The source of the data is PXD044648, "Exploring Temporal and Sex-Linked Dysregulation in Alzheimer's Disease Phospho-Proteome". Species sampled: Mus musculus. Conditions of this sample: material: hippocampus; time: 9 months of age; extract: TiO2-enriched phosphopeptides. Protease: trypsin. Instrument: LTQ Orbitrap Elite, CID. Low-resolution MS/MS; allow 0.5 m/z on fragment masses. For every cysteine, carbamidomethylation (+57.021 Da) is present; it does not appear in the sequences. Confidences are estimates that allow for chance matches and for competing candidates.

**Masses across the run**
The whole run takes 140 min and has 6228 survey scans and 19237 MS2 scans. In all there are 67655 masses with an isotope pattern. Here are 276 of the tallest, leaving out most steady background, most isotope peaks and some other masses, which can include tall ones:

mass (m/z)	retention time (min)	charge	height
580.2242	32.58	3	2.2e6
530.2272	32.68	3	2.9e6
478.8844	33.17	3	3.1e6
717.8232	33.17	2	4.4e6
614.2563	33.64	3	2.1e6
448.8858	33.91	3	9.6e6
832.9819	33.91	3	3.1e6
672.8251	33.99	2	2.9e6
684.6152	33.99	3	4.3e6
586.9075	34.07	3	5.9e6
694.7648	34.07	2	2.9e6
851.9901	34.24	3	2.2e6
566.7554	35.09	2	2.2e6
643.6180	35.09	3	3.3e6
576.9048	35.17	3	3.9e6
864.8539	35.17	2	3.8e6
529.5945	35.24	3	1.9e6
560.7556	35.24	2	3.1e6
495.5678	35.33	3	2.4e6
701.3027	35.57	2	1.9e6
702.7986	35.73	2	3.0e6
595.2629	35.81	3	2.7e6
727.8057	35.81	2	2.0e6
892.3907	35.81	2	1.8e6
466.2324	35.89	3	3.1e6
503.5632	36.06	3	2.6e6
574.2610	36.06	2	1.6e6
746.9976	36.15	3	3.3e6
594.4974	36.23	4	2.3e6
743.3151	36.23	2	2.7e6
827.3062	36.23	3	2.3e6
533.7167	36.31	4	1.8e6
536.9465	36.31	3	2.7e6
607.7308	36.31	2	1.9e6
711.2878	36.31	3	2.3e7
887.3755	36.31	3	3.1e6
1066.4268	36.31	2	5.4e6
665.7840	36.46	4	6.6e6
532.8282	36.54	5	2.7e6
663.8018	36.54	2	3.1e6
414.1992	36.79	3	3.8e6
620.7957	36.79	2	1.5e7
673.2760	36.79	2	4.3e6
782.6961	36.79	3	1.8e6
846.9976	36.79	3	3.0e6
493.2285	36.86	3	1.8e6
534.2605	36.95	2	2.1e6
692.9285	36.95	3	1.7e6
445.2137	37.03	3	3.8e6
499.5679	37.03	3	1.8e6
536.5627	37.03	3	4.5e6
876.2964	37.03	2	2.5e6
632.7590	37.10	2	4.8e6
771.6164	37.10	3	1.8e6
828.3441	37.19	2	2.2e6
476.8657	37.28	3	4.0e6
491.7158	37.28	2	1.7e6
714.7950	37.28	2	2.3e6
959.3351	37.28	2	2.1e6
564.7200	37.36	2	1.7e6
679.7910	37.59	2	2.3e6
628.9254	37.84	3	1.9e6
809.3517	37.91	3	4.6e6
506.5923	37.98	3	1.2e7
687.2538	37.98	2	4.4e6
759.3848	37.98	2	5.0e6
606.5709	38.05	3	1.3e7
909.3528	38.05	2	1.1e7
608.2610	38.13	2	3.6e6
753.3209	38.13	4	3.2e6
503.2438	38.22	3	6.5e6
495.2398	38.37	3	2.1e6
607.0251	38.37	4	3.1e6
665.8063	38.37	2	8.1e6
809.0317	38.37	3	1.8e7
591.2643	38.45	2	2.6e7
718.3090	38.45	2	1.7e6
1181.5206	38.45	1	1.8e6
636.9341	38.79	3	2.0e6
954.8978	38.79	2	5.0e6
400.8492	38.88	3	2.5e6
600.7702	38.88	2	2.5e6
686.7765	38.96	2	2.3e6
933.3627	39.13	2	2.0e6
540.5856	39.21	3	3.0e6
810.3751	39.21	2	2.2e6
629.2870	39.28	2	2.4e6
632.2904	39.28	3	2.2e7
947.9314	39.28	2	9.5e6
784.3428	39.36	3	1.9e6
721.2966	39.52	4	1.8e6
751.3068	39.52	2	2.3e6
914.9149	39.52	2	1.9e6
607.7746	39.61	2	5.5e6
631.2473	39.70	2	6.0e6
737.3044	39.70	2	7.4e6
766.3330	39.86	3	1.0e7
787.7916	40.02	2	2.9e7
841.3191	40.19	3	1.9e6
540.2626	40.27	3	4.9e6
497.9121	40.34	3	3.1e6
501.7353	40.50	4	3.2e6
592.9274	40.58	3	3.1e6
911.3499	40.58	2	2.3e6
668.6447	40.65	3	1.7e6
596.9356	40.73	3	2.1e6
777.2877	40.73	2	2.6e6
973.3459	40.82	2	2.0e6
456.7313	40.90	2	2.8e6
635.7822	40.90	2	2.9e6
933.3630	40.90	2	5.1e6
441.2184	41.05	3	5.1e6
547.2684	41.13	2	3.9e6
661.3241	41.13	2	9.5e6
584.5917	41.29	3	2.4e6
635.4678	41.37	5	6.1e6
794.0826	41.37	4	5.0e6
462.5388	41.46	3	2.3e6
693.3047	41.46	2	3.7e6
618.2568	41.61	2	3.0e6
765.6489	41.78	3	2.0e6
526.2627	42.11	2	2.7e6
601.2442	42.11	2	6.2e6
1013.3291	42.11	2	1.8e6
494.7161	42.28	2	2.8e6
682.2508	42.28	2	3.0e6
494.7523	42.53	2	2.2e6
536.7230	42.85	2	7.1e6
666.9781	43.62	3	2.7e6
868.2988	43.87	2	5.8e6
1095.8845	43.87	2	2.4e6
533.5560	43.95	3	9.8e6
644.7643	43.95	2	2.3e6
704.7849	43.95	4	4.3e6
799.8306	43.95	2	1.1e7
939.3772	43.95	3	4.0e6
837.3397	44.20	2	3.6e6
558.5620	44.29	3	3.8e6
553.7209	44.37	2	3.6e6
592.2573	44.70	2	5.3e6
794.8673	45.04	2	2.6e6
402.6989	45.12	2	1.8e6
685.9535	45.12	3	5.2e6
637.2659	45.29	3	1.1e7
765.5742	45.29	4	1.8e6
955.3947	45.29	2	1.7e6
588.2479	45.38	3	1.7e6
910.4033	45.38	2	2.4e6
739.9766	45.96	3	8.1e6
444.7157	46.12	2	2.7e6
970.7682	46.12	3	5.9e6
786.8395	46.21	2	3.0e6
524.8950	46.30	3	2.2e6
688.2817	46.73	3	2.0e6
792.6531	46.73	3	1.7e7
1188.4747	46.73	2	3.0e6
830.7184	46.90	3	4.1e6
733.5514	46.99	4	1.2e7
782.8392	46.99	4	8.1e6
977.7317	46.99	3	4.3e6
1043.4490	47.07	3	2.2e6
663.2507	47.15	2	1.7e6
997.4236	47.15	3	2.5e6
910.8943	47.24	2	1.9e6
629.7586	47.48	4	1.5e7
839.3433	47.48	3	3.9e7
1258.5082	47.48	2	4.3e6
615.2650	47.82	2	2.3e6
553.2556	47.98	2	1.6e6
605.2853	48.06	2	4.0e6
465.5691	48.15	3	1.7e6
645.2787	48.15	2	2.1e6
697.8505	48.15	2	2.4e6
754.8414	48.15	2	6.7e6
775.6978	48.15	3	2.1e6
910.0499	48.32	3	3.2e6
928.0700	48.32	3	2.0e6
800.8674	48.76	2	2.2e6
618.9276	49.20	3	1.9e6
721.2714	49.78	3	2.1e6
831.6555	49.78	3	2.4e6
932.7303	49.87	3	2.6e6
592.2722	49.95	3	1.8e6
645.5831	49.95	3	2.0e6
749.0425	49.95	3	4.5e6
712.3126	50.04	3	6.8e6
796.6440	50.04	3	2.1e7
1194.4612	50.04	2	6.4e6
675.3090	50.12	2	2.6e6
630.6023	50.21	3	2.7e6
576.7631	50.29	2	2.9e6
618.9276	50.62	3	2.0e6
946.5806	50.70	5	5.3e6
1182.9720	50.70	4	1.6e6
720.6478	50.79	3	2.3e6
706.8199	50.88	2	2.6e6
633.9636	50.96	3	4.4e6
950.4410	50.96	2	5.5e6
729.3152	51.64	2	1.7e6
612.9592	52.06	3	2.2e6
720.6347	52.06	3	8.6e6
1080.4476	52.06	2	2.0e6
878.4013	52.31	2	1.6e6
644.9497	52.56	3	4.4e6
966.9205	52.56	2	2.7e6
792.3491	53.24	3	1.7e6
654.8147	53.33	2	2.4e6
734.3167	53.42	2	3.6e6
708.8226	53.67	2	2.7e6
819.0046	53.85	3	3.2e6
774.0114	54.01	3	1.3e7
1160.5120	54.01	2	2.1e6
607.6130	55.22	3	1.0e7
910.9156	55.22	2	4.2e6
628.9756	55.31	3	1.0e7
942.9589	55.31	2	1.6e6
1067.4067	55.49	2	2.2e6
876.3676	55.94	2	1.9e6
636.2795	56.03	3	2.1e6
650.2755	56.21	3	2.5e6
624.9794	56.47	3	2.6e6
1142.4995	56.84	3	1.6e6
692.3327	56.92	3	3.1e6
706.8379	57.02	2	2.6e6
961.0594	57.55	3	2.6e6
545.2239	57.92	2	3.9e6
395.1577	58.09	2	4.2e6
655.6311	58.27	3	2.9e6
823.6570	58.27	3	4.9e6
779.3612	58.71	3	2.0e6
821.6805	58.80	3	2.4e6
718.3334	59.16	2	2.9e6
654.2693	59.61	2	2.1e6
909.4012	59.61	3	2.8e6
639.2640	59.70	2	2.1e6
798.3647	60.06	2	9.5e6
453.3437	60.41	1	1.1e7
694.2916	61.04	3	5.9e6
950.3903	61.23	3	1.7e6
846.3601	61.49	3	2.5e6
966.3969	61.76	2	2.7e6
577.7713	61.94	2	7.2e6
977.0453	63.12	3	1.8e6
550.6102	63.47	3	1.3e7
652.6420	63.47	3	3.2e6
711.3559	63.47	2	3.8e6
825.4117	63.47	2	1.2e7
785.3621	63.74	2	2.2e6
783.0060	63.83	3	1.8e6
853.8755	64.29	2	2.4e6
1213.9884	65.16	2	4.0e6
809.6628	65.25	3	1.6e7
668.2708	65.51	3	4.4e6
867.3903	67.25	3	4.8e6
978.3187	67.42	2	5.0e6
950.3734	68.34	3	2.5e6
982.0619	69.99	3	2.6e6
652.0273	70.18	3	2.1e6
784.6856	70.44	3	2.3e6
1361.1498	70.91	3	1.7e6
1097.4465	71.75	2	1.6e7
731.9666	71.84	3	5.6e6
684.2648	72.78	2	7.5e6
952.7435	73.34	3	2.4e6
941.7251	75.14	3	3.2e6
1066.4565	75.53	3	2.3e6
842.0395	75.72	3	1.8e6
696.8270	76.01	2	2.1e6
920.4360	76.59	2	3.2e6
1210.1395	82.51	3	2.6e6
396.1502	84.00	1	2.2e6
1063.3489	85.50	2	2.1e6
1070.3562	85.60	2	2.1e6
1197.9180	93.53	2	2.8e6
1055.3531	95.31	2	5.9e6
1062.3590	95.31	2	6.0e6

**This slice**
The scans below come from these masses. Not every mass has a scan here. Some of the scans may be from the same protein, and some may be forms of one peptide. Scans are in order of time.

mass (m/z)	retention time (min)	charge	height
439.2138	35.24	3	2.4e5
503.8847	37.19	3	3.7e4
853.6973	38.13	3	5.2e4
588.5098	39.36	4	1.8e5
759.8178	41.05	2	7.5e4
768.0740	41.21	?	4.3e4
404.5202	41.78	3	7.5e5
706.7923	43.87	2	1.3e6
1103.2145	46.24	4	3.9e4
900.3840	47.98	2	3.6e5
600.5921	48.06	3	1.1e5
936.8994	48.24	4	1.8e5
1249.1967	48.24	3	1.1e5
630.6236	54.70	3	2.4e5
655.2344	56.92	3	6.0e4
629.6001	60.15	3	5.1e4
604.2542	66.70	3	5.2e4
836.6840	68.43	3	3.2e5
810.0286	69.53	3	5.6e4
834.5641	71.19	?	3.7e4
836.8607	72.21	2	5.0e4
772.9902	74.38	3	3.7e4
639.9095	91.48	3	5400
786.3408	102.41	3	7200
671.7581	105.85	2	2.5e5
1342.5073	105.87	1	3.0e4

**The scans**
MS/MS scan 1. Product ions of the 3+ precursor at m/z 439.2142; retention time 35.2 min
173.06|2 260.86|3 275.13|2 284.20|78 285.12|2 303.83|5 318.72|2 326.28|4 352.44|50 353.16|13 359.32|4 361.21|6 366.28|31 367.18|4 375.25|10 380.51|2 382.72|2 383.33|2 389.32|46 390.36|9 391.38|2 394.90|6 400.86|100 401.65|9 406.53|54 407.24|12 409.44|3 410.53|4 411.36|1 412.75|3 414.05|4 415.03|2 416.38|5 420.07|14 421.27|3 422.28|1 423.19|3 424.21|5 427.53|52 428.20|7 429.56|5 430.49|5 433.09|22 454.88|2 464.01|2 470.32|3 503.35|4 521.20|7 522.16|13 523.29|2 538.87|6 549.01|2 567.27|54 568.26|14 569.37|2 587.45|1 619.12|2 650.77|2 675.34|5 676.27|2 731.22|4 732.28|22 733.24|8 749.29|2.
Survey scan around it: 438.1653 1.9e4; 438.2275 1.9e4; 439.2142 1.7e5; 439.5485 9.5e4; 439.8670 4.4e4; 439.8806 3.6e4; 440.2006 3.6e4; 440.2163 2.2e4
Fragment annotation:
383.33	y3 +HAR
470.32	y4 +S
567.27	y5 +P
284.20	y5^2+
389.32	y7^2+ +PL
433.09	y8^2+ +S
749.29	b6
521.20	b4-H2O
732.28	b6-NH3
326.28	b6-H3PO4^2+
366.28	b6-H2O^2+ or y3-NH3
522.16	b4-NH3 or b10-H3PO4^2+
406.53	p-H3PO4^3+
568.26	y5 13C
733.24	b6-NH3 13C
Leading candidate: QS(ph)RSPLPSHAR (confidence 55%) / QSRS(ph)PLPSHAR (confidence 45%)
Protein: Isoform 4 of Myelin basic protein (Mbp, P04370-4)

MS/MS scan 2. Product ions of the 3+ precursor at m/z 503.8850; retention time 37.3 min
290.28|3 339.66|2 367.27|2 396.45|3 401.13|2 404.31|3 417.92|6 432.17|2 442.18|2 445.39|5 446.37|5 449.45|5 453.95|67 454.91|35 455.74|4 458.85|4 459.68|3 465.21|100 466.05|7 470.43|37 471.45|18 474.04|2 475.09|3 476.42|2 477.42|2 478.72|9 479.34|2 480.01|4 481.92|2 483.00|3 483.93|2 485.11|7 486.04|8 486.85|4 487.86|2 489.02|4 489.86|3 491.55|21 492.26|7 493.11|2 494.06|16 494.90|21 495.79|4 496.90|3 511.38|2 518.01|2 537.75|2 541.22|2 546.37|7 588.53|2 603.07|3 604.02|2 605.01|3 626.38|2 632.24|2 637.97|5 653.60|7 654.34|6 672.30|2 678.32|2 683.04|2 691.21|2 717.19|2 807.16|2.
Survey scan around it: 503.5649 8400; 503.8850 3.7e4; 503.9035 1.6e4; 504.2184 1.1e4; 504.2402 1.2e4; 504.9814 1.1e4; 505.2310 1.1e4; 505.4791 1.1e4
Fragment annotation:
511.38	y5
678.32	y6 +S(ph)
453.95	y8^2+ +VE
491.55	b8-H2O^2+ or b8-NH3^2+
Leading candidate: EECGKVES(ph)PPAAR (confidence 98%)
Protein: E3 ubiquitin-protein ligase Praja-1 (Pja1, O55176)

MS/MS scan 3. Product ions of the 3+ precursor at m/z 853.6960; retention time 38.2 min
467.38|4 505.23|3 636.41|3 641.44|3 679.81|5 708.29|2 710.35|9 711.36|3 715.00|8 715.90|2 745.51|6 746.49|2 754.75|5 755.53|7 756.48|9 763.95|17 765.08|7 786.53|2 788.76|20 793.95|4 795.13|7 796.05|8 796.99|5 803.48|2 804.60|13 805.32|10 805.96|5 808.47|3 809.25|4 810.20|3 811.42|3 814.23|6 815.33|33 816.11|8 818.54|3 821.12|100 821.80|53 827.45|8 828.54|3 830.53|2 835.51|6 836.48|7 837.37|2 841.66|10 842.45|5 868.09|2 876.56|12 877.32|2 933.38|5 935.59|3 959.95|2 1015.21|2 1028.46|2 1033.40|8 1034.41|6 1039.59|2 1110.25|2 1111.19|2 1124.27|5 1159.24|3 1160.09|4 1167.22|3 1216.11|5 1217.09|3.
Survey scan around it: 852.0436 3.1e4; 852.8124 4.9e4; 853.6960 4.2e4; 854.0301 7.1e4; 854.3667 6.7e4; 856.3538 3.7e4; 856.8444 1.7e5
Fragment annotation:
505.23	y4
836.48	y7 +SED
933.38	y8 +P
679.81	y12^2+
763.95	y14^2+ +PA
876.56	y16^2+ +PQ
959.95	y17^2+ +S(ph)
1216.11	y23^2+
641.44	b7
808.47	b8 +S(ph)
1033.40	b10 +PQ
827.45	y16-H3PO4^2+
710.35	b8-H3PO4
821.12	p-H3PO4^3+
711.36	b8-H3PO4 13C
837.37	y7 13C
1034.41	b10 13C
Leading candidate: KLAAGAES(ph)PQPASGNS(ph)PSEDDRSK (confidence 90%) / KLAAGAES(ph)PQPAS(ph)GNSPSEDDRSK (confidence 10%)
Protein: Protein kinase C epsilon type (Prkce, P16054)

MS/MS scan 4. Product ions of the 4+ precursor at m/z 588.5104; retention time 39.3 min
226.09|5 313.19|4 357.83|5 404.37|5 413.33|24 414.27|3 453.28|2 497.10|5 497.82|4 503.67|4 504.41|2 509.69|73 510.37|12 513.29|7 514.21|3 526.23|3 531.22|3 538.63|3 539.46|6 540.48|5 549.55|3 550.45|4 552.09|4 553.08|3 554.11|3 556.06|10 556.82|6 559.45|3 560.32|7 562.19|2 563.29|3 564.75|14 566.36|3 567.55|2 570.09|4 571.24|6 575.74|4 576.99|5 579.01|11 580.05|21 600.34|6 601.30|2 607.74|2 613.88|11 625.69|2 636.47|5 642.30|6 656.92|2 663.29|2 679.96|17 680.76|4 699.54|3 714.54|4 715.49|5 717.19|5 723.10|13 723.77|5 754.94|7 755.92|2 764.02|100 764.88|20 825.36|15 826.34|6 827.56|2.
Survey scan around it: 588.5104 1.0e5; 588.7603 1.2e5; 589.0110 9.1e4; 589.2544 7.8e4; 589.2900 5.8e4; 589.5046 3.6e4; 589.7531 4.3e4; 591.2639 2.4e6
Compared with scan 3, this peptide measures about 208.05 Da lighter. Recurring here: scan 3's y12^2+ and y14^2+. Moved by the same mass: scan 3's b8 to 600.34 (b7 here), b10 to 825.36 (b9 here).
Fragment annotation:
679.96	y12^2+
764.02	y14^2+ +PA
509.69	y14^3+
613.88	y17^3+ +SPQ
723.10	y21^3+
313.19	b4
513.29	b6 +AE
600.34	b7 +S
825.36	b9 +PQ
413.33	b9^2+
514.21	b6 13C
601.30	b7 13C
826.34	b9 13C
Leading candidate: LAAGAESPQPASGNS(ph)PSEDDRSK (confidence 60%) / LAAGAESPQPASGNSPSEDDRS(ph)K (confidence 30%) / LAAGAESPQPASGNSPS(ph)EDDRSK (confidence 5%)
Protein: Protein kinase C epsilon type (Prkce, P16054)

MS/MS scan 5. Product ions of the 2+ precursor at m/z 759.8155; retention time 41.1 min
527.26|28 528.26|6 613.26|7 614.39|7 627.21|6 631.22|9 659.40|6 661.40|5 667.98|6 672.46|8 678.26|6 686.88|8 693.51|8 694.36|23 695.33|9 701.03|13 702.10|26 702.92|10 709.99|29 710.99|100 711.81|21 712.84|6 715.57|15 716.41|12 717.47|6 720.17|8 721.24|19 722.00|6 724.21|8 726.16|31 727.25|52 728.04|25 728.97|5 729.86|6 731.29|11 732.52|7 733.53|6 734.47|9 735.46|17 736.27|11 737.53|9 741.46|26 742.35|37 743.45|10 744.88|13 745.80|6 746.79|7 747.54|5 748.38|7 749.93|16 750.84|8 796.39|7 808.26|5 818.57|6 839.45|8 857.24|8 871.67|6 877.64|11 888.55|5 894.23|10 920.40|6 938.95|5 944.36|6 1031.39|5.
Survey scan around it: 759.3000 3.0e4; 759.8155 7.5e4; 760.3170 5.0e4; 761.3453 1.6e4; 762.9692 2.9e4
Fragment annotation:
527.26	y5
694.36	y6 +S(ph)
857.24	y7 +Y
944.36	y8 +S
1031.39	y9 +S
808.26	b8-NH3
894.23	b9-H3PO4
710.99	p-H3PO4^2+
528.26	y5 13C
695.33	y6 13C
Leading candidate: SNATNSSYS(ph)PPTGR (confidence 90%)
Protein: Rho guanine nucleotide exchange factor TIAM1 (Tiam1, Q60610)

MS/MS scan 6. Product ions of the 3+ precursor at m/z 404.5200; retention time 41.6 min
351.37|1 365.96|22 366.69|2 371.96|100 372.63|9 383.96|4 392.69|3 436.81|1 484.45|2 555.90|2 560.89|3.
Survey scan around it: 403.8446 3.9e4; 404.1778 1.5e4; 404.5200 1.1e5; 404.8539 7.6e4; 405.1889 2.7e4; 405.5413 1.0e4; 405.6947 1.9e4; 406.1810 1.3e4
Fragment annotation:
555.90	y9^2+
371.96	p-H3PO4^3+
Leading candidate: TTHYGS(ph)LPQK (confidence 55%) / TT(ph)HYGSLPQK (confidence 15%) / TTHY(ph)GSLPQK (confidence 15%) / T(ph)THYGSLPQK (confidence 5%)
Protein: Isoform 4 of Myelin basic protein (Mbp, P04370-4) (or a close relative)

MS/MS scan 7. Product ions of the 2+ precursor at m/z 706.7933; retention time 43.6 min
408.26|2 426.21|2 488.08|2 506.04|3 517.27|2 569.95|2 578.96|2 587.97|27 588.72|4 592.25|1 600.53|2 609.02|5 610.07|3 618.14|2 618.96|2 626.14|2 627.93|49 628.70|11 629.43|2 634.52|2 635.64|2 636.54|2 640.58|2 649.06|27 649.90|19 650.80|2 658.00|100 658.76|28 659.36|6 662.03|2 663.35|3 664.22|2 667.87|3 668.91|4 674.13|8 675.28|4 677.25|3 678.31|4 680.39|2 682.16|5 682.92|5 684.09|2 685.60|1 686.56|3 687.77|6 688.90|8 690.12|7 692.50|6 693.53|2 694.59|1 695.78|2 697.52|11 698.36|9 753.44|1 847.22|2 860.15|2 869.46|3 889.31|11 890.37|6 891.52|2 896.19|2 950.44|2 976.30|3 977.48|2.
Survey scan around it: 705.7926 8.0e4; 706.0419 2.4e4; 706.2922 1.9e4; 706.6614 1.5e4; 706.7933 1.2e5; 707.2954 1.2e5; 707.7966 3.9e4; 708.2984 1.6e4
Fragment annotation:
889.31	y7
627.93	y10^2+ +PTS(ph)
426.21	b5-H3PO4
506.04	b5-H2O
658.00	p-H3PO4^2+
697.52	p-H2O^2+
890.37	y7 13C
Leading candidate: SAPTS(ph)PCDQELK (confidence 50%) / SAPT(ph)SPCDQELK (confidence 35%) / S(ph)APTSPCDQELK (confidence 10%)
Protein: Protein kinase C epsilon type (Prkce, P16054)

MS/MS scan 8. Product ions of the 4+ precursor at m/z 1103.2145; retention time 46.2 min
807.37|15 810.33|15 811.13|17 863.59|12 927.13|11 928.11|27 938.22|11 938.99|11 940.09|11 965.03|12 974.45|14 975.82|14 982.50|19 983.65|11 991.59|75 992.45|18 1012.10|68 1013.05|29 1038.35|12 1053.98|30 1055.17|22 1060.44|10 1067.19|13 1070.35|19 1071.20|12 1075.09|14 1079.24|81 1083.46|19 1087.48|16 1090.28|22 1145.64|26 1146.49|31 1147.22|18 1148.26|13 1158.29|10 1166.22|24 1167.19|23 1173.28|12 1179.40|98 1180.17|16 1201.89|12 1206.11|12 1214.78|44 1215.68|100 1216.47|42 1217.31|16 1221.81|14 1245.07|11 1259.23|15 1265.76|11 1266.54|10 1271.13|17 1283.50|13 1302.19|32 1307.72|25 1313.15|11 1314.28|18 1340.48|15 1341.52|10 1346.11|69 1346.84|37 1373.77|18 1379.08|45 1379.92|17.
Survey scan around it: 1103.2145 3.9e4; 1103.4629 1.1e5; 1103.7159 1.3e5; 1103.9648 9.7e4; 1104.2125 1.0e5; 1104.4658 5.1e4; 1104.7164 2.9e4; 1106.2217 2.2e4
Fragment annotation:
807.37	y8
1283.50	y12
1012.10	y19^2+
1214.78	y22^2+ +PQT(ph)
1346.11	y35^3+
1379.08	y36^3+ +V
1340.48	b11
991.59	b16^2+
1145.64	b19-H3PO4^2+
863.59	b14^2+ or y16^2+
1146.49	y30^3+ or y31-H3PO4^3+
1341.52	b11 13C
Leading candidate: M(ox)QVDQEEPHTEEQQQQPQT(ph)PAENKAESEEMETSQAGSK (confidence 85%)
Protein: Heat shock 70 kDa protein 4 (Hspa4, Q61316)

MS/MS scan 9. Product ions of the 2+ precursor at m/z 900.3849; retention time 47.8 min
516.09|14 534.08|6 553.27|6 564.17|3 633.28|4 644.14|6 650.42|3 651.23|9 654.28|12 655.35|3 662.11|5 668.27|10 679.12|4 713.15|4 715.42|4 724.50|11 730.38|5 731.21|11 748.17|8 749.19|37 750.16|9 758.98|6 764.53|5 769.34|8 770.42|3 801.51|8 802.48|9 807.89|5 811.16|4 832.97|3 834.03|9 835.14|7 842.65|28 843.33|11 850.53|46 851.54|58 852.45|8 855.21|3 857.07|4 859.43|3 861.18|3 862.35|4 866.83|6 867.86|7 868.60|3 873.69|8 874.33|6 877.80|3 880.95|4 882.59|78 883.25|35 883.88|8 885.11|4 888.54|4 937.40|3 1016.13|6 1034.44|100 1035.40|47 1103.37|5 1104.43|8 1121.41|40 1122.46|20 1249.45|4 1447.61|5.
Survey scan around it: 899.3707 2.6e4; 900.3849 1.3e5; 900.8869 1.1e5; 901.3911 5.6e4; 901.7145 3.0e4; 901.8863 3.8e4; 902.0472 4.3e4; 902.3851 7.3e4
Fragment annotation:
553.27	y5
654.28	y6 +T
769.34	y7 +D
937.40	y9 +PA
1034.44	y10 +P
1121.41	y11 +S
1249.45	y12 +Q
1447.61	y14 +PT
724.50	y14^2+
807.89	y15^2+ +S(ph)
679.12	b6
1104.43	y11-NH3
534.08	b5-NH3
662.11	b6-NH3
668.27	b7-H3PO4
748.17	b7-H2O
749.19	b7-NH3
862.35	b9-H3PO4
651.23	a6
851.54	p-H3PO4^2+
655.35	y6 13C
750.16	b7-NH3 13C
770.42	y7 13C
1035.40	y10 13C
1122.46	y11 13C
Leading candidate: QGS(ph)PTQSPPADTSFGSR (confidence 98%)
Protein: Regulating synaptic membrane exocytosis protein 1 (Rims1, Q99NE5)

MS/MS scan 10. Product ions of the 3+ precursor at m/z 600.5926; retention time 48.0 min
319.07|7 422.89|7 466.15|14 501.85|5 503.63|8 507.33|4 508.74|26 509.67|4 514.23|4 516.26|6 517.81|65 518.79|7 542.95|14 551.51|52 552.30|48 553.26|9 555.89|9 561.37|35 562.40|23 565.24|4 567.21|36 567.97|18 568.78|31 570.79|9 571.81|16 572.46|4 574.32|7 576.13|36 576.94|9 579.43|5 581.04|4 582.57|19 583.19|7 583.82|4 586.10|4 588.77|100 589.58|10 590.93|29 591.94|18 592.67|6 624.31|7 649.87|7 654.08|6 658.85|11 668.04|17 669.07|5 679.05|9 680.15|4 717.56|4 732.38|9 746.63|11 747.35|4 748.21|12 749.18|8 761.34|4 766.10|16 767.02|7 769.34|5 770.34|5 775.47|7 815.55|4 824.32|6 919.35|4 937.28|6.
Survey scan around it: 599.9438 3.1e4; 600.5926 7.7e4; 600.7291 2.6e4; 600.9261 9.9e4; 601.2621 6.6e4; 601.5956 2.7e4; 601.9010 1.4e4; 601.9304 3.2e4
Same neutral mass as scan 9, in a different charge state and at about the same time. Shared peaks include that scan's b6, y7 and y9.
Fragment annotation:
319.07	y3 +GSR
466.15	y4 +F
769.34	y7 +DTS
937.28	y9 +PA
517.81	y10^2+ +P
561.37	y11^2+ +S
679.05	b6
766.10	b7 +S
508.74	y10-H2O^2+
748.21	b7-H2O
658.85	b13-H2O^2+
732.38	b14-H2O^2+
668.04	b13^2+ or b7-H3PO4
680.15	b6 13C
767.02	b7 13C
Leading candidate: QGS(ph)PTQSPPADTSFGSR (confidence 85%) / QGSPTQS(ph)PPADTSFGSR (confidence 5%) / QGSPT(ph)QSPPADTSFGSR (confidence 5%)
Protein: Regulating synaptic membrane exocytosis protein 1 (Rims1, Q99NE5)

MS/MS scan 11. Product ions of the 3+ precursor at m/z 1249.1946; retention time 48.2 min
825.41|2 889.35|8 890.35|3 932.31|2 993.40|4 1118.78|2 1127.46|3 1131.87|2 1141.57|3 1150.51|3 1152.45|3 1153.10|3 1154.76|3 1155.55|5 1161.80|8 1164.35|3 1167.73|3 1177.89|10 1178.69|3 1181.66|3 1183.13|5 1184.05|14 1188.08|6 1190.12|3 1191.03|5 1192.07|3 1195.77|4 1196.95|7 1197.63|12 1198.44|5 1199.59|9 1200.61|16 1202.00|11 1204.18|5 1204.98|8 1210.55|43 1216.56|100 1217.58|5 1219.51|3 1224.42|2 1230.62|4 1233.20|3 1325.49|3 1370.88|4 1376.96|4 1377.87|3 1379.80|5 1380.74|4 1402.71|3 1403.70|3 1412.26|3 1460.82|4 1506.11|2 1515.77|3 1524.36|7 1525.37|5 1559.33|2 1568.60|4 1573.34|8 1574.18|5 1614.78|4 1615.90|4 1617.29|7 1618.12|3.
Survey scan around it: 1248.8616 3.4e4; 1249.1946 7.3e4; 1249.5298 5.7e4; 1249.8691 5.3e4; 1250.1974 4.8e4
Fragment annotation:
1325.49	y11
1204.18	y20^2+
1573.34	y28^2+
825.41	b9
993.40	b11 +PA
1210.55	b24^2+
1200.61	b34^3+
1161.80	b24-H3PO4^2+
1379.80	b28-H3PO4^2+
1202.00	b24-NH3^2+ or b24-H2O^2+
1216.56	p-H3PO4^3+
Leading candidate: LAAGAESPQPASGNSPSEDDRS(ph)KSAPTS(ph)PCDQELK as its M+1 isotope (confidence 25%) / LAAGAESPQPASGNSPSEDDRSKS(ph)APTS(ph)PCDQELK as its M+1 isotope (confidence 25%) / LAAGAESPQPASGNSPS(ph)EDDRSKSAPTS(ph)PCDQELK as its M+1 isotope (confidence 15%) / LAAGAESPQPASGNS(ph)PSEDDRSKSAPTS(ph)PCDQELK as its M+1 isotope (confidence 10%)
Protein: Protein kinase C epsilon type (Prkce, P16054), if the peptide is right

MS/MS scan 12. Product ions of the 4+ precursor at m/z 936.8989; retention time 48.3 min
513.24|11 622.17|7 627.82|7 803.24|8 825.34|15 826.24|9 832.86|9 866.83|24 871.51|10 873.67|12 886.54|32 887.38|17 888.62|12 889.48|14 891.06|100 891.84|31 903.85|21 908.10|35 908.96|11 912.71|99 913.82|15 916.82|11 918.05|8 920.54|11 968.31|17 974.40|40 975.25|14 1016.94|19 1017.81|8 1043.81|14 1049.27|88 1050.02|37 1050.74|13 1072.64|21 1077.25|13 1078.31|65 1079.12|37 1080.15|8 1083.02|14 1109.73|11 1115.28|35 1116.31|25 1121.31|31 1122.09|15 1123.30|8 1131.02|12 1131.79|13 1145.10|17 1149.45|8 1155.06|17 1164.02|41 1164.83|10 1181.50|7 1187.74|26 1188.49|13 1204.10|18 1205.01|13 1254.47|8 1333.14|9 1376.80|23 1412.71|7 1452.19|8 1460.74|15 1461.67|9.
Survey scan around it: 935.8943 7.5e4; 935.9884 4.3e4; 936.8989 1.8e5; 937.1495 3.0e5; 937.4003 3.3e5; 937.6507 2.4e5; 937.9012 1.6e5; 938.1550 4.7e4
Fragment annotation:
889.48	y7
1254.47	y10 +PTS(ph)
627.82	y10^2+
1412.71	y12 +SA
1333.14	y23^2+
1376.80	y24^2+ +S
1460.74	y26^2+ +PA
974.40	y26^3+
1049.27	y28^3+ +PQ
1078.31	y29^3+ +S
1121.31	y30^3+ +E
1145.10	y31^3+ +A
1187.74	y33^3+ +AG
513.24	b6
825.34	b9 +SPQ
866.83	b18^2+
1181.50	y33-H2O^3+
1115.28	y19^2+ or y20-H3PO4^2+
1164.02	y20^2+ or y32^3+
912.71	p-H3PO4^4+
826.24	b9 13C
Leading candidate: LAAGAESPQPASGNS(ph)PSEDDRSKSAPTS(ph)PCDQELK (confidence 45%) / LAAGAES(ph)PQPASGNSPSEDDRSKSAPTS(ph)PCDQELK (confidence 20%) / LAAGAESPQPAS(ph)GNSPSEDDRSKSAPTS(ph)PCDQELK (confidence 10%) / LAAGAESPQPASGNS(ph)PSEDDRSKSAPT(ph)SPCDQELK (confidence 5%)
Protein: Protein kinase C epsilon type (Prkce, P16054), if the peptide is right

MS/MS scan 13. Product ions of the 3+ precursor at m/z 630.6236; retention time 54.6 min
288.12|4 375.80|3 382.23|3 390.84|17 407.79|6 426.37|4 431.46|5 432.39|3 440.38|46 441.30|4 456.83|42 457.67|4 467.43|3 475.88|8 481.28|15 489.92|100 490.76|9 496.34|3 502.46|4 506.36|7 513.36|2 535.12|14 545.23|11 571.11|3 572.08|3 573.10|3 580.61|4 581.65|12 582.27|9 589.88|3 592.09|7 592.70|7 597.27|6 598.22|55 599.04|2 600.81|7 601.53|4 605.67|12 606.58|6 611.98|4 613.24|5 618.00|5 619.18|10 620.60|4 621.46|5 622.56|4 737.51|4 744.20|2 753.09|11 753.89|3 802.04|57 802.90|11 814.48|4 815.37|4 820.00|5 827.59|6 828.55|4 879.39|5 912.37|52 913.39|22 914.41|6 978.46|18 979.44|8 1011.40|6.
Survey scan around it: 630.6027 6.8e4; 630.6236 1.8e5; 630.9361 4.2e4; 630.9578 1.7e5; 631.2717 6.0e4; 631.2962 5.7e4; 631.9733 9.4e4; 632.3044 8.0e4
Fragment annotation:
815.37	y6
912.37	y7 +P
456.83	y7^2+
1011.40	y8 +V
506.36	y8^2+
613.24	y10^2+ +DV
820.00	y13^2+ +REQ
390.84	b6^2+
879.39	b7 +V
440.38	b7^2+
978.46	b8 +V
489.92	b8^2+
611.98	b10^2+ +PF
582.27	b14^3+
814.48	y7-H3PO4
598.22	p-H3PO4^3+
913.39	y7 13C
979.44	b8 13C
Leading candidate: NHREQDVVPFQES(ph)PK (confidence 99%)
Protein: SH3 and multiple ankyrin repeat domains protein 1 (Shank1, D3YZU5)

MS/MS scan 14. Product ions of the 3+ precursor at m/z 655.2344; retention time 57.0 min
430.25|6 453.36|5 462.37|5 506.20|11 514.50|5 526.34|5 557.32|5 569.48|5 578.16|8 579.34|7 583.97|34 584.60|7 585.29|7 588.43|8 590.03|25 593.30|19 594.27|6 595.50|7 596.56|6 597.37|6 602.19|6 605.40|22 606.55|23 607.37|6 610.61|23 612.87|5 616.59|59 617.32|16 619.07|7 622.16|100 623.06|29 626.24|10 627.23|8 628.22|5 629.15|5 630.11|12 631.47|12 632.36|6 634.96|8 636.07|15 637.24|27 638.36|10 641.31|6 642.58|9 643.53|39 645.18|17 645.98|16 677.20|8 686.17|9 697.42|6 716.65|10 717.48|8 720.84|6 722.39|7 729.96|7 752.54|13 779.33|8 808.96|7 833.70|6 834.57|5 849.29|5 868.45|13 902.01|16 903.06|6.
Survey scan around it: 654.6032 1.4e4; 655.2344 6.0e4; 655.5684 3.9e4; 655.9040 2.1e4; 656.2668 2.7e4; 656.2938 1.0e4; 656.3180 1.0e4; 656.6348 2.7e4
Fragment annotation: nothing assigned
Leading candidate: no peptide assigned

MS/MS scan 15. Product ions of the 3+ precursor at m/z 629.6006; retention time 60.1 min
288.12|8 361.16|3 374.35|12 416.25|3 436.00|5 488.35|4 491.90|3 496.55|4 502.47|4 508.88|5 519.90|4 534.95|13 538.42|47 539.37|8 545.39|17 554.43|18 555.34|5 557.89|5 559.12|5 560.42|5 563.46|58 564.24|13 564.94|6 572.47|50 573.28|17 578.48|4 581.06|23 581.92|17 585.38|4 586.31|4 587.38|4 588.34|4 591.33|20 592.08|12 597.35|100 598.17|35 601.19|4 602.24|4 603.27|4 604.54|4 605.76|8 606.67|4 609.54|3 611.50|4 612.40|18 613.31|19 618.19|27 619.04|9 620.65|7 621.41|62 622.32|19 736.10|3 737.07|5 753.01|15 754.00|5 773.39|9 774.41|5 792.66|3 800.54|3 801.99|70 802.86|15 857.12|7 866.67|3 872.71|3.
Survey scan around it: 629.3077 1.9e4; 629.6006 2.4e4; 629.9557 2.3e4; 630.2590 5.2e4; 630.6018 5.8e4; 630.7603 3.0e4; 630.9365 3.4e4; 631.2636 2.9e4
Fragment annotation:
288.12	y2 +IR
602.24	y4 +WQ
773.39	y6 +GN
591.33	y9-H2O^2+
508.88	b9-H3PO4^2+
597.35	p-H3PO4^3+
774.41	y6 13C
Leading candidate: NKSNEDQS(ph)MGNWQIR (confidence 65%) / NKS(ph)NEDQSMGNWQIR (confidence 35%)
Protein: Prelamin-A/C (Lmna, P48678)

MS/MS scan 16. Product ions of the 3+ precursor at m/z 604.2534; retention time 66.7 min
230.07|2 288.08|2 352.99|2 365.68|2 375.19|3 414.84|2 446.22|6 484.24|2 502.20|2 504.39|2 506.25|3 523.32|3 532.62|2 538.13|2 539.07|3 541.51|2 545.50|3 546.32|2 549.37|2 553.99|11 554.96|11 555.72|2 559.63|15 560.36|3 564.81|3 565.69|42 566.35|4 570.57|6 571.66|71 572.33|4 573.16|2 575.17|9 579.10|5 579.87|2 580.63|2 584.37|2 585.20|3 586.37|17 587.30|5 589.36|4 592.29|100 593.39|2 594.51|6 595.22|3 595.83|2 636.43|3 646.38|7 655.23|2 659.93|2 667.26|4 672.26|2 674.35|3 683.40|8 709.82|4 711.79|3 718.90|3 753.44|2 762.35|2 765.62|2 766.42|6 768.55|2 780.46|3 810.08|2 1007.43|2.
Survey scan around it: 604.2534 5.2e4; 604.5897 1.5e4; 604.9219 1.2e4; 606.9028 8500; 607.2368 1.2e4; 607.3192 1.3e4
Fragment annotation:
375.19	y3 +SLR
446.22	y4 +A
502.20	b4
683.40	b12^2+
718.90	b13^2+ +A
586.37	y6-H2O
549.37	y11-H3PO4^2+
484.24	b4-H2O
554.96	b10-H3PO4^2+
571.66	p-H3PO4^3+
Leading candidate: EQLMNS(ph)SLGS(ph)GTASLR (confidence 30%) / EQLMNS(ph)SLGSGT(ph)ASLR (confidence 20%) / EQLMNSS(ph)LGS(ph)GTASLR (confidence 20%) / EQLMNSS(ph)LGSGT(ph)ASLR (confidence 15%)
Protein: Disks large homolog 4 (Dlg4, Q62108)

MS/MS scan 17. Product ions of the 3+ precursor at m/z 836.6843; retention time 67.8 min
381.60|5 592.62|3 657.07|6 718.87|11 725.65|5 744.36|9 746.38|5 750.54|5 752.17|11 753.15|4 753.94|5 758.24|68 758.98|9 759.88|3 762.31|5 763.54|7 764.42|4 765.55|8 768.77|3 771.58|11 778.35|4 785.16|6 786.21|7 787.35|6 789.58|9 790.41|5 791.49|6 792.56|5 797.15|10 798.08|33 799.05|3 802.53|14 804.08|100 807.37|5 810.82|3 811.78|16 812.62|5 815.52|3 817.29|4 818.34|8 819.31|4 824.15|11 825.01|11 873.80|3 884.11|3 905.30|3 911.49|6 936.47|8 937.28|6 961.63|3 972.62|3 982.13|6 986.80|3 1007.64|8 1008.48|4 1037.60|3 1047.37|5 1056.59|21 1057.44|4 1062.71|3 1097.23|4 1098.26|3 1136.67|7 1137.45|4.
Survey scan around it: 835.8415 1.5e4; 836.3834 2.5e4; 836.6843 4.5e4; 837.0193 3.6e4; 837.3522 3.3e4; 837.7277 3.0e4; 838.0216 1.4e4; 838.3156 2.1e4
Fragment annotation:
744.36	y6
911.49	y7 +S(ph)
718.87	y12^2+
802.53	y13^2+ +S(ph)
1056.59	y18^2+
905.30	b8
807.37	b8-H3PO4
750.54	b14-H3PO4^2+
804.08	p-H3PO4^3+
Leading candidate: SKT(ph)PPSNLS(ph)PIEDAS(ph)PTEELR (confidence 40%) / S(ph)KTPPSNLS(ph)PIEDAS(ph)PTEELR (confidence 35%) / SKTPPS(ph)NLS(ph)PIEDAS(ph)PTEELR (confidence 15%)
Protein: Protein bassoon (Bsn, O88737)

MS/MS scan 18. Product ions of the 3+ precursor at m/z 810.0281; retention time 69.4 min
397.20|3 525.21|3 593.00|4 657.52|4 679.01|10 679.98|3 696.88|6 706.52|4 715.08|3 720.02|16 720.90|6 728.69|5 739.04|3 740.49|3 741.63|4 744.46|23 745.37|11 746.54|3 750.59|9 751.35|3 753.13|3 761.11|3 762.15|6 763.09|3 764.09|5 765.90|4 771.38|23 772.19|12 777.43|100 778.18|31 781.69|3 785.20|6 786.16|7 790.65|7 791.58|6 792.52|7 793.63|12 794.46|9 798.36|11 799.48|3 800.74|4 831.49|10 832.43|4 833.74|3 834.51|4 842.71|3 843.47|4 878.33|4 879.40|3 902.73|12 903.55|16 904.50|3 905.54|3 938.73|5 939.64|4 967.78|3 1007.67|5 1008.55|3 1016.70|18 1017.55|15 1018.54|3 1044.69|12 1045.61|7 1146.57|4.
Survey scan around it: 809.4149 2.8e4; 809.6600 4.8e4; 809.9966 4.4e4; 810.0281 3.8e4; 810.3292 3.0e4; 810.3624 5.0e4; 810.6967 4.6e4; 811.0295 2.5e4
Fragment annotation:
744.46	y6
831.49	y7 +S
1017.55	y9 +DA
1146.57	y10 +E
679.01	y12^2+ +PI
1016.70	y18^2+
397.20	b3 +S(ph)KT
792.52	b7
706.52	b12^2+
593.00	b11-H3PO4^2+
657.52	b12-H3PO4^2+
715.08	b13-H3PO4^2+
750.59	b14-H3PO4^2+
777.43	p-H3PO4^3+
745.37	y6 13C
832.43	y7 13C
1018.54	y9 13C
Leading candidate: S(ph)KTPPSNLS(ph)PIEDASPTEELR (confidence 55%) / SKT(ph)PPSNLS(ph)PIEDASPTEELR (confidence 35%) / SKTPPS(ph)NLS(ph)PIEDASPTEELR (confidence 5%)
Protein: Protein bassoon (Bsn, O88737)

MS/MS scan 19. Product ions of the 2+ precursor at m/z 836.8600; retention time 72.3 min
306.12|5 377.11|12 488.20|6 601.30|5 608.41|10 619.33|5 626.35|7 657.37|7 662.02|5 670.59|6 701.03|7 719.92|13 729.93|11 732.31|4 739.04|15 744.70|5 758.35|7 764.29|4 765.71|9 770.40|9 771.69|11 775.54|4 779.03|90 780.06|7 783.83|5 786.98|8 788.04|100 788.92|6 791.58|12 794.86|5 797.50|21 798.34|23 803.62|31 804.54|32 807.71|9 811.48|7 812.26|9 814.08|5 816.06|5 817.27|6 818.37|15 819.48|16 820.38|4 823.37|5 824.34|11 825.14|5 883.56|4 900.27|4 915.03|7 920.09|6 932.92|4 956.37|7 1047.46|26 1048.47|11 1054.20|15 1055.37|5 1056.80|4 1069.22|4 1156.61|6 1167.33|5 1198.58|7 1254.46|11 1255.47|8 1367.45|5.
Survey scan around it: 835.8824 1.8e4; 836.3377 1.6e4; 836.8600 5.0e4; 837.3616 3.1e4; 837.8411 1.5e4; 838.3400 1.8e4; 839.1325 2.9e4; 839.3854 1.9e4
Fragment annotation:
377.11	y3 +TEK
657.37	y5 +S(ph)L
758.35	y6 +T
1054.20	y8 +S(ph)E
1167.33	y9 +L
1254.46	y10 +S
1367.45	y11 +L
719.92	y12^2+ +A
306.12	b3 +YAA
619.33	b6 +LSL
956.37	y8-H3PO4
1069.22	y9-H3PO4
1156.61	y10-H3PO4
488.20	b5-H2O
601.30	b6-H2O
817.27	b8-H3PO4
1198.58	b11-H3PO4
788.04	p-H3PO4^2+
1055.37	y8 13C
1255.47	y10 13C
Leading candidate: YAALSLS(ph)ETS(ph)LTEK (confidence 70%) / YAALSLS(ph)ET(ph)SLTEK (confidence 10%) / YAALSLS(ph)ETSLT(ph)EK (confidence 10%) / YAALSLSET(ph)S(ph)LTEK (confidence 5%)
Protein: Apical junction component 1 homolog (Ajm1, A2AJA9)

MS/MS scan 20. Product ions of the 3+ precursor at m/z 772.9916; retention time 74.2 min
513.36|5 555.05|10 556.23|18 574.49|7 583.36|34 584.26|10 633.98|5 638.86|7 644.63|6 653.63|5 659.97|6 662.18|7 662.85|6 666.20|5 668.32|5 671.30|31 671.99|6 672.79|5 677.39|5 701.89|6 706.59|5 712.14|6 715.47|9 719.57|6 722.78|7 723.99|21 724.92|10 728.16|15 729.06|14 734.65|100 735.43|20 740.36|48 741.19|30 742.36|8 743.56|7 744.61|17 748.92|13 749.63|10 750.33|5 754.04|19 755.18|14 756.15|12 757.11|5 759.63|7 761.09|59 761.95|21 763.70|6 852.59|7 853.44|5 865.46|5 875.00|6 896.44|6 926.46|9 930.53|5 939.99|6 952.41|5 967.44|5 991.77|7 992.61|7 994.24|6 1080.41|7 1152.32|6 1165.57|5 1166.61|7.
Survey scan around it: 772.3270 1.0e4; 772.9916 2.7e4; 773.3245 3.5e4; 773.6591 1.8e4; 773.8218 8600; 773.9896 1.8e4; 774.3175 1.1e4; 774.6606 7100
Fragment annotation:
852.59	y8
967.44	y9 +D
1165.57	y11 +PT
583.36	y11^2+
633.98	y12^2+ +T
994.24	b9
1152.32	b11 +GT
666.20	b7-H3PO4
896.44	b9-H3PO4
926.46	b18-H2O^2+
740.36	p-H3PO4^3+
853.44	y8 13C
Leading candidate: AAS(ph)ADS(ph)TTEGTPTDGFTVLSTK (confidence 75%)
Protein: Core histone macro-H2A.1 (Macroh2a1, Q9QZQ8), if the peptide is right

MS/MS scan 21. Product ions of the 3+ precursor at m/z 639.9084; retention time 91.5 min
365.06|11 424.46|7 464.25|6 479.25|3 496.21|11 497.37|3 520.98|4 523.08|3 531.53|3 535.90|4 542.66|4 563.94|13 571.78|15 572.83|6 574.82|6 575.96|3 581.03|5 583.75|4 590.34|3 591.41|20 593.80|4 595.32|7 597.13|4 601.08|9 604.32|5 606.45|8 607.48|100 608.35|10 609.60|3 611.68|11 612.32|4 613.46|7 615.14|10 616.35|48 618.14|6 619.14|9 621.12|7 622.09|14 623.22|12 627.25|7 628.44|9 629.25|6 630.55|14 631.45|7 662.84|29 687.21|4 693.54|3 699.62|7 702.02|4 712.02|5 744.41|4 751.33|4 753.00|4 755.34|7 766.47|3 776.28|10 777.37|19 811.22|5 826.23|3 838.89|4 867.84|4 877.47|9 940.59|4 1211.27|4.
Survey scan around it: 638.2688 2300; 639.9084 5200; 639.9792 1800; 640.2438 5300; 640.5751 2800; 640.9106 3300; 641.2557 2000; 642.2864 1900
Fragment annotation:
365.06	y3 +SMK
496.21	y4 +M
776.28	y6 +S(ph)L
563.94	y9^2+ +S(ph)LA
628.44	y10^2+ +Q
751.33	y12^2+ +DM
571.78	b10^2+
777.37	b13^2+ +S(ph)LM
619.14	y10-H2O^2+
1211.27	b11-H3PO4
606.45	b11-H3PO4^2+
662.84	b12-H3PO4^2+
877.47	b15-H2O^2+
607.48	p-H3PO4^3+
497.37	y4 13C
Leading candidate: ATDEDMQS(ph)LAS(ph)LMSMK (confidence 75%) / AT(ph)DEDMQSLAS(ph)LMSMK (confidence 20%)
Protein: EH domain-binding protein 1 (Ehbp1, Q69ZW3)

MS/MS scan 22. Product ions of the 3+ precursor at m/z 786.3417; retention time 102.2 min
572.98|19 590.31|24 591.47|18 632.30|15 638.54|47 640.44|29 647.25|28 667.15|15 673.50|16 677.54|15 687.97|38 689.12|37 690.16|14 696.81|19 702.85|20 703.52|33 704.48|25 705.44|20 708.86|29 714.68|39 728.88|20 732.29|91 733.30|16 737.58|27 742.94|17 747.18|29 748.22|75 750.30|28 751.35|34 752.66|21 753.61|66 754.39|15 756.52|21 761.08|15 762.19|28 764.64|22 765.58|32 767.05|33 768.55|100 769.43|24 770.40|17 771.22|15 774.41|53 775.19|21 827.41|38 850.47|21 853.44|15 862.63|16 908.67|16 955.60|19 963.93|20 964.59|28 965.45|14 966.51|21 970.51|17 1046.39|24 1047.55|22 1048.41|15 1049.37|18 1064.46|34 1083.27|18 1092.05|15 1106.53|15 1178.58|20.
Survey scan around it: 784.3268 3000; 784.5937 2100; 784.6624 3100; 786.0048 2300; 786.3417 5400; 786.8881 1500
Fragment annotation:
850.47	y7
964.59	y8 +N
647.25	y11^2+ +NTL
1064.46	b9
640.44	b11^2+ +NT
696.81	b12^2+ +L
827.41	b14^2+ +NF
853.44	b8-H3PO4
966.51	b9-H3PO4
687.97	b12-H2O^2+
703.52	y6 or y12^2+
1178.58	b10 or y10
753.61	p-H3PO4^3+
965.45	y8 13C
Leading candidate: SASS(ph)S(ph)EELINTLNFLDEAQK as its M+1 isotope (confidence 15%) / SAS(ph)S(ph)SEELINTLNFLDEAQK as its M+1 isotope (confidence 15%) / SAS(ph)SS(ph)EELINTLNFLDEAQK as its M+1 isotope (confidence 15%) / S(ph)ASSS(ph)EELINTLNFLDEAQK as its M+1 isotope (confidence 15%)
Protein: EH domain-binding protein 1 (Ehbp1, Q69ZW3), if the peptide is right

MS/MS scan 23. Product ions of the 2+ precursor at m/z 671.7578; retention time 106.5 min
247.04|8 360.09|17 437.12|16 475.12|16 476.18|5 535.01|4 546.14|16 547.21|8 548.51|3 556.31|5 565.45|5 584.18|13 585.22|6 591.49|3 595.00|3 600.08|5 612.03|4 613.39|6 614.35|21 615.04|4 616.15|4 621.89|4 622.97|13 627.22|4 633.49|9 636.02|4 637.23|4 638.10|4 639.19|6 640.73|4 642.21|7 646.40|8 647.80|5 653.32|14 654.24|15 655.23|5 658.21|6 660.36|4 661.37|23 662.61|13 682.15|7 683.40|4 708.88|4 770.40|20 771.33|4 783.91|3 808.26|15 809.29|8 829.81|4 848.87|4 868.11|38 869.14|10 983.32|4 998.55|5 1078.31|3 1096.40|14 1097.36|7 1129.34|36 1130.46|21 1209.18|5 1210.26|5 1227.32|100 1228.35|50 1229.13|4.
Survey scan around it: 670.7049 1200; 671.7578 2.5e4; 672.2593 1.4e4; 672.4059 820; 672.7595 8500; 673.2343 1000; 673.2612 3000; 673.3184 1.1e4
Fragment annotation:
247.04	y2 +MP
360.09	y3 +L
475.12	y4 +D
661.37	y6 +GE
808.26	y7 +F
535.01	b4
682.15	b5 +F
868.11	b7 +GE
983.32	b8 +D
1096.40	b9 +L
1227.32	b10 +M
437.12	b4-H3PO4
584.18	b5-H3PO4
1078.31	b9-H2O
1129.34	b10-H3PO4
622.97	p-H3PO4^2+
476.18	y4 13C
585.22	b5-H3PO4 13C
809.29	y7 13C
869.14	b7 13C
1097.36	b9 13C
1130.46	b10-H3PO4 13C
1228.35	b10 13C
Leading candidate: GFS(ph)YFGEDLMP (confidence 99%)
Protein: Protein kinase C epsilon type (Prkce, P16054)

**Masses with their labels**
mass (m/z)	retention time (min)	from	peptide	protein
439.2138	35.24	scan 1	QS(ph)RSPLPSHAR (site uncertain)	Mbp
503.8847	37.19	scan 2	EECGKVES(ph)PPAAR	Pja1
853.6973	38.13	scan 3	KLAAGAES(ph)PQPASGNS(ph)PSEDDRSK (site uncertain)	Prkce
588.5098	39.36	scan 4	LAAGAESPQPASGNS(ph)PSEDDRSK (site uncertain)	Prkce
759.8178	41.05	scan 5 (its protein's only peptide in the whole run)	SNATNSSYS(ph)PPTGR	Tiam1 (rests on one peptide)
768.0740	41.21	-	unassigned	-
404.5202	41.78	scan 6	TTHYGS(ph)LPQK (site uncertain)	Mbp (or a close relative)
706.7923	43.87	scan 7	SAPTS(ph)PCDQELK (site uncertain)	Prkce
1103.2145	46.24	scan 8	M(ox)QVDQEEPHTEEQQQQPQT(ph)PAENKAESEEMETSQAGSK	Hspa4
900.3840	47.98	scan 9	QGS(ph)PTQSPPADTSFGSR	Rims1
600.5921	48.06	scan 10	QGS(ph)PTQSPPADTSFGSR (site uncertain)	Rims1
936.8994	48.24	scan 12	LAAGAESPQPASGNS(ph)PSEDDRSKSAPTS(ph)PCDQELK (only a guess)	Prkce, if the peptide is right
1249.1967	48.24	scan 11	LAAGAESPQPASGNSPSEDDRS(ph)KSAPTS(ph)PCDQELK as its M+1 isotope (only a guess)	Prkce, if the peptide is right
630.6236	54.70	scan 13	NHREQDVVPFQES(ph)PK	Shank1
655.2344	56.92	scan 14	unassigned	-
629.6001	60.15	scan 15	NKSNEDQS(ph)MGNWQIR (site uncertain)	Lmna
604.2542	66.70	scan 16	EQLMNS(ph)SLGS(ph)GTASLR (site uncertain)	Dlg4
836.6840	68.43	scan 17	SKT(ph)PPSNLS(ph)PIEDAS(ph)PTEELR (site uncertain)	Bsn
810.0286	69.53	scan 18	S(ph)KTPPSNLS(ph)PIEDASPTEELR (site uncertain)	Bsn
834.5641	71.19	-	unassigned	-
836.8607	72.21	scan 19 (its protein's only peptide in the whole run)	YAALSLS(ph)ETS(ph)LTEK (site uncertain)	Ajm1 (rests on one peptide)
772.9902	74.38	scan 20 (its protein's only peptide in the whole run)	AAS(ph)ADS(ph)TTEGTPTDGFTVLSTK (uncertain)	Macroh2a1, if the peptide is right (rests on one peptide)
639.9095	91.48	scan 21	ATDEDMQS(ph)LAS(ph)LMSMK (site uncertain)	Ehbp1
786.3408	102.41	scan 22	SASS(ph)S(ph)EELINTLNFLDEAQK as its M+1 isotope (only a guess)	Ehbp1, if the peptide is right
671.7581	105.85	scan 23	GFS(ph)YFGEDLMP	Prkce
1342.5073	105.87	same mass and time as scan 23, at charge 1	GFS(ph)YFGEDLMP	Prkce

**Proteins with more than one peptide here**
- Scans 1 and 6: 2 peptides of Isoform 4 of Myelin basic protein (Mbp, P04370-4). These scans cover residues 63-73 and 89-98 of its 195 residues. 1 of the peptides could also come from a close relative.
- Scans 3, 4, 7 and 23: 4 peptides of Protein kinase C epsilon type (Prkce, P16054). These scans cover residues 322-357 and 727-737 of its 737 residues. Scans 11 and 12 may belong here too.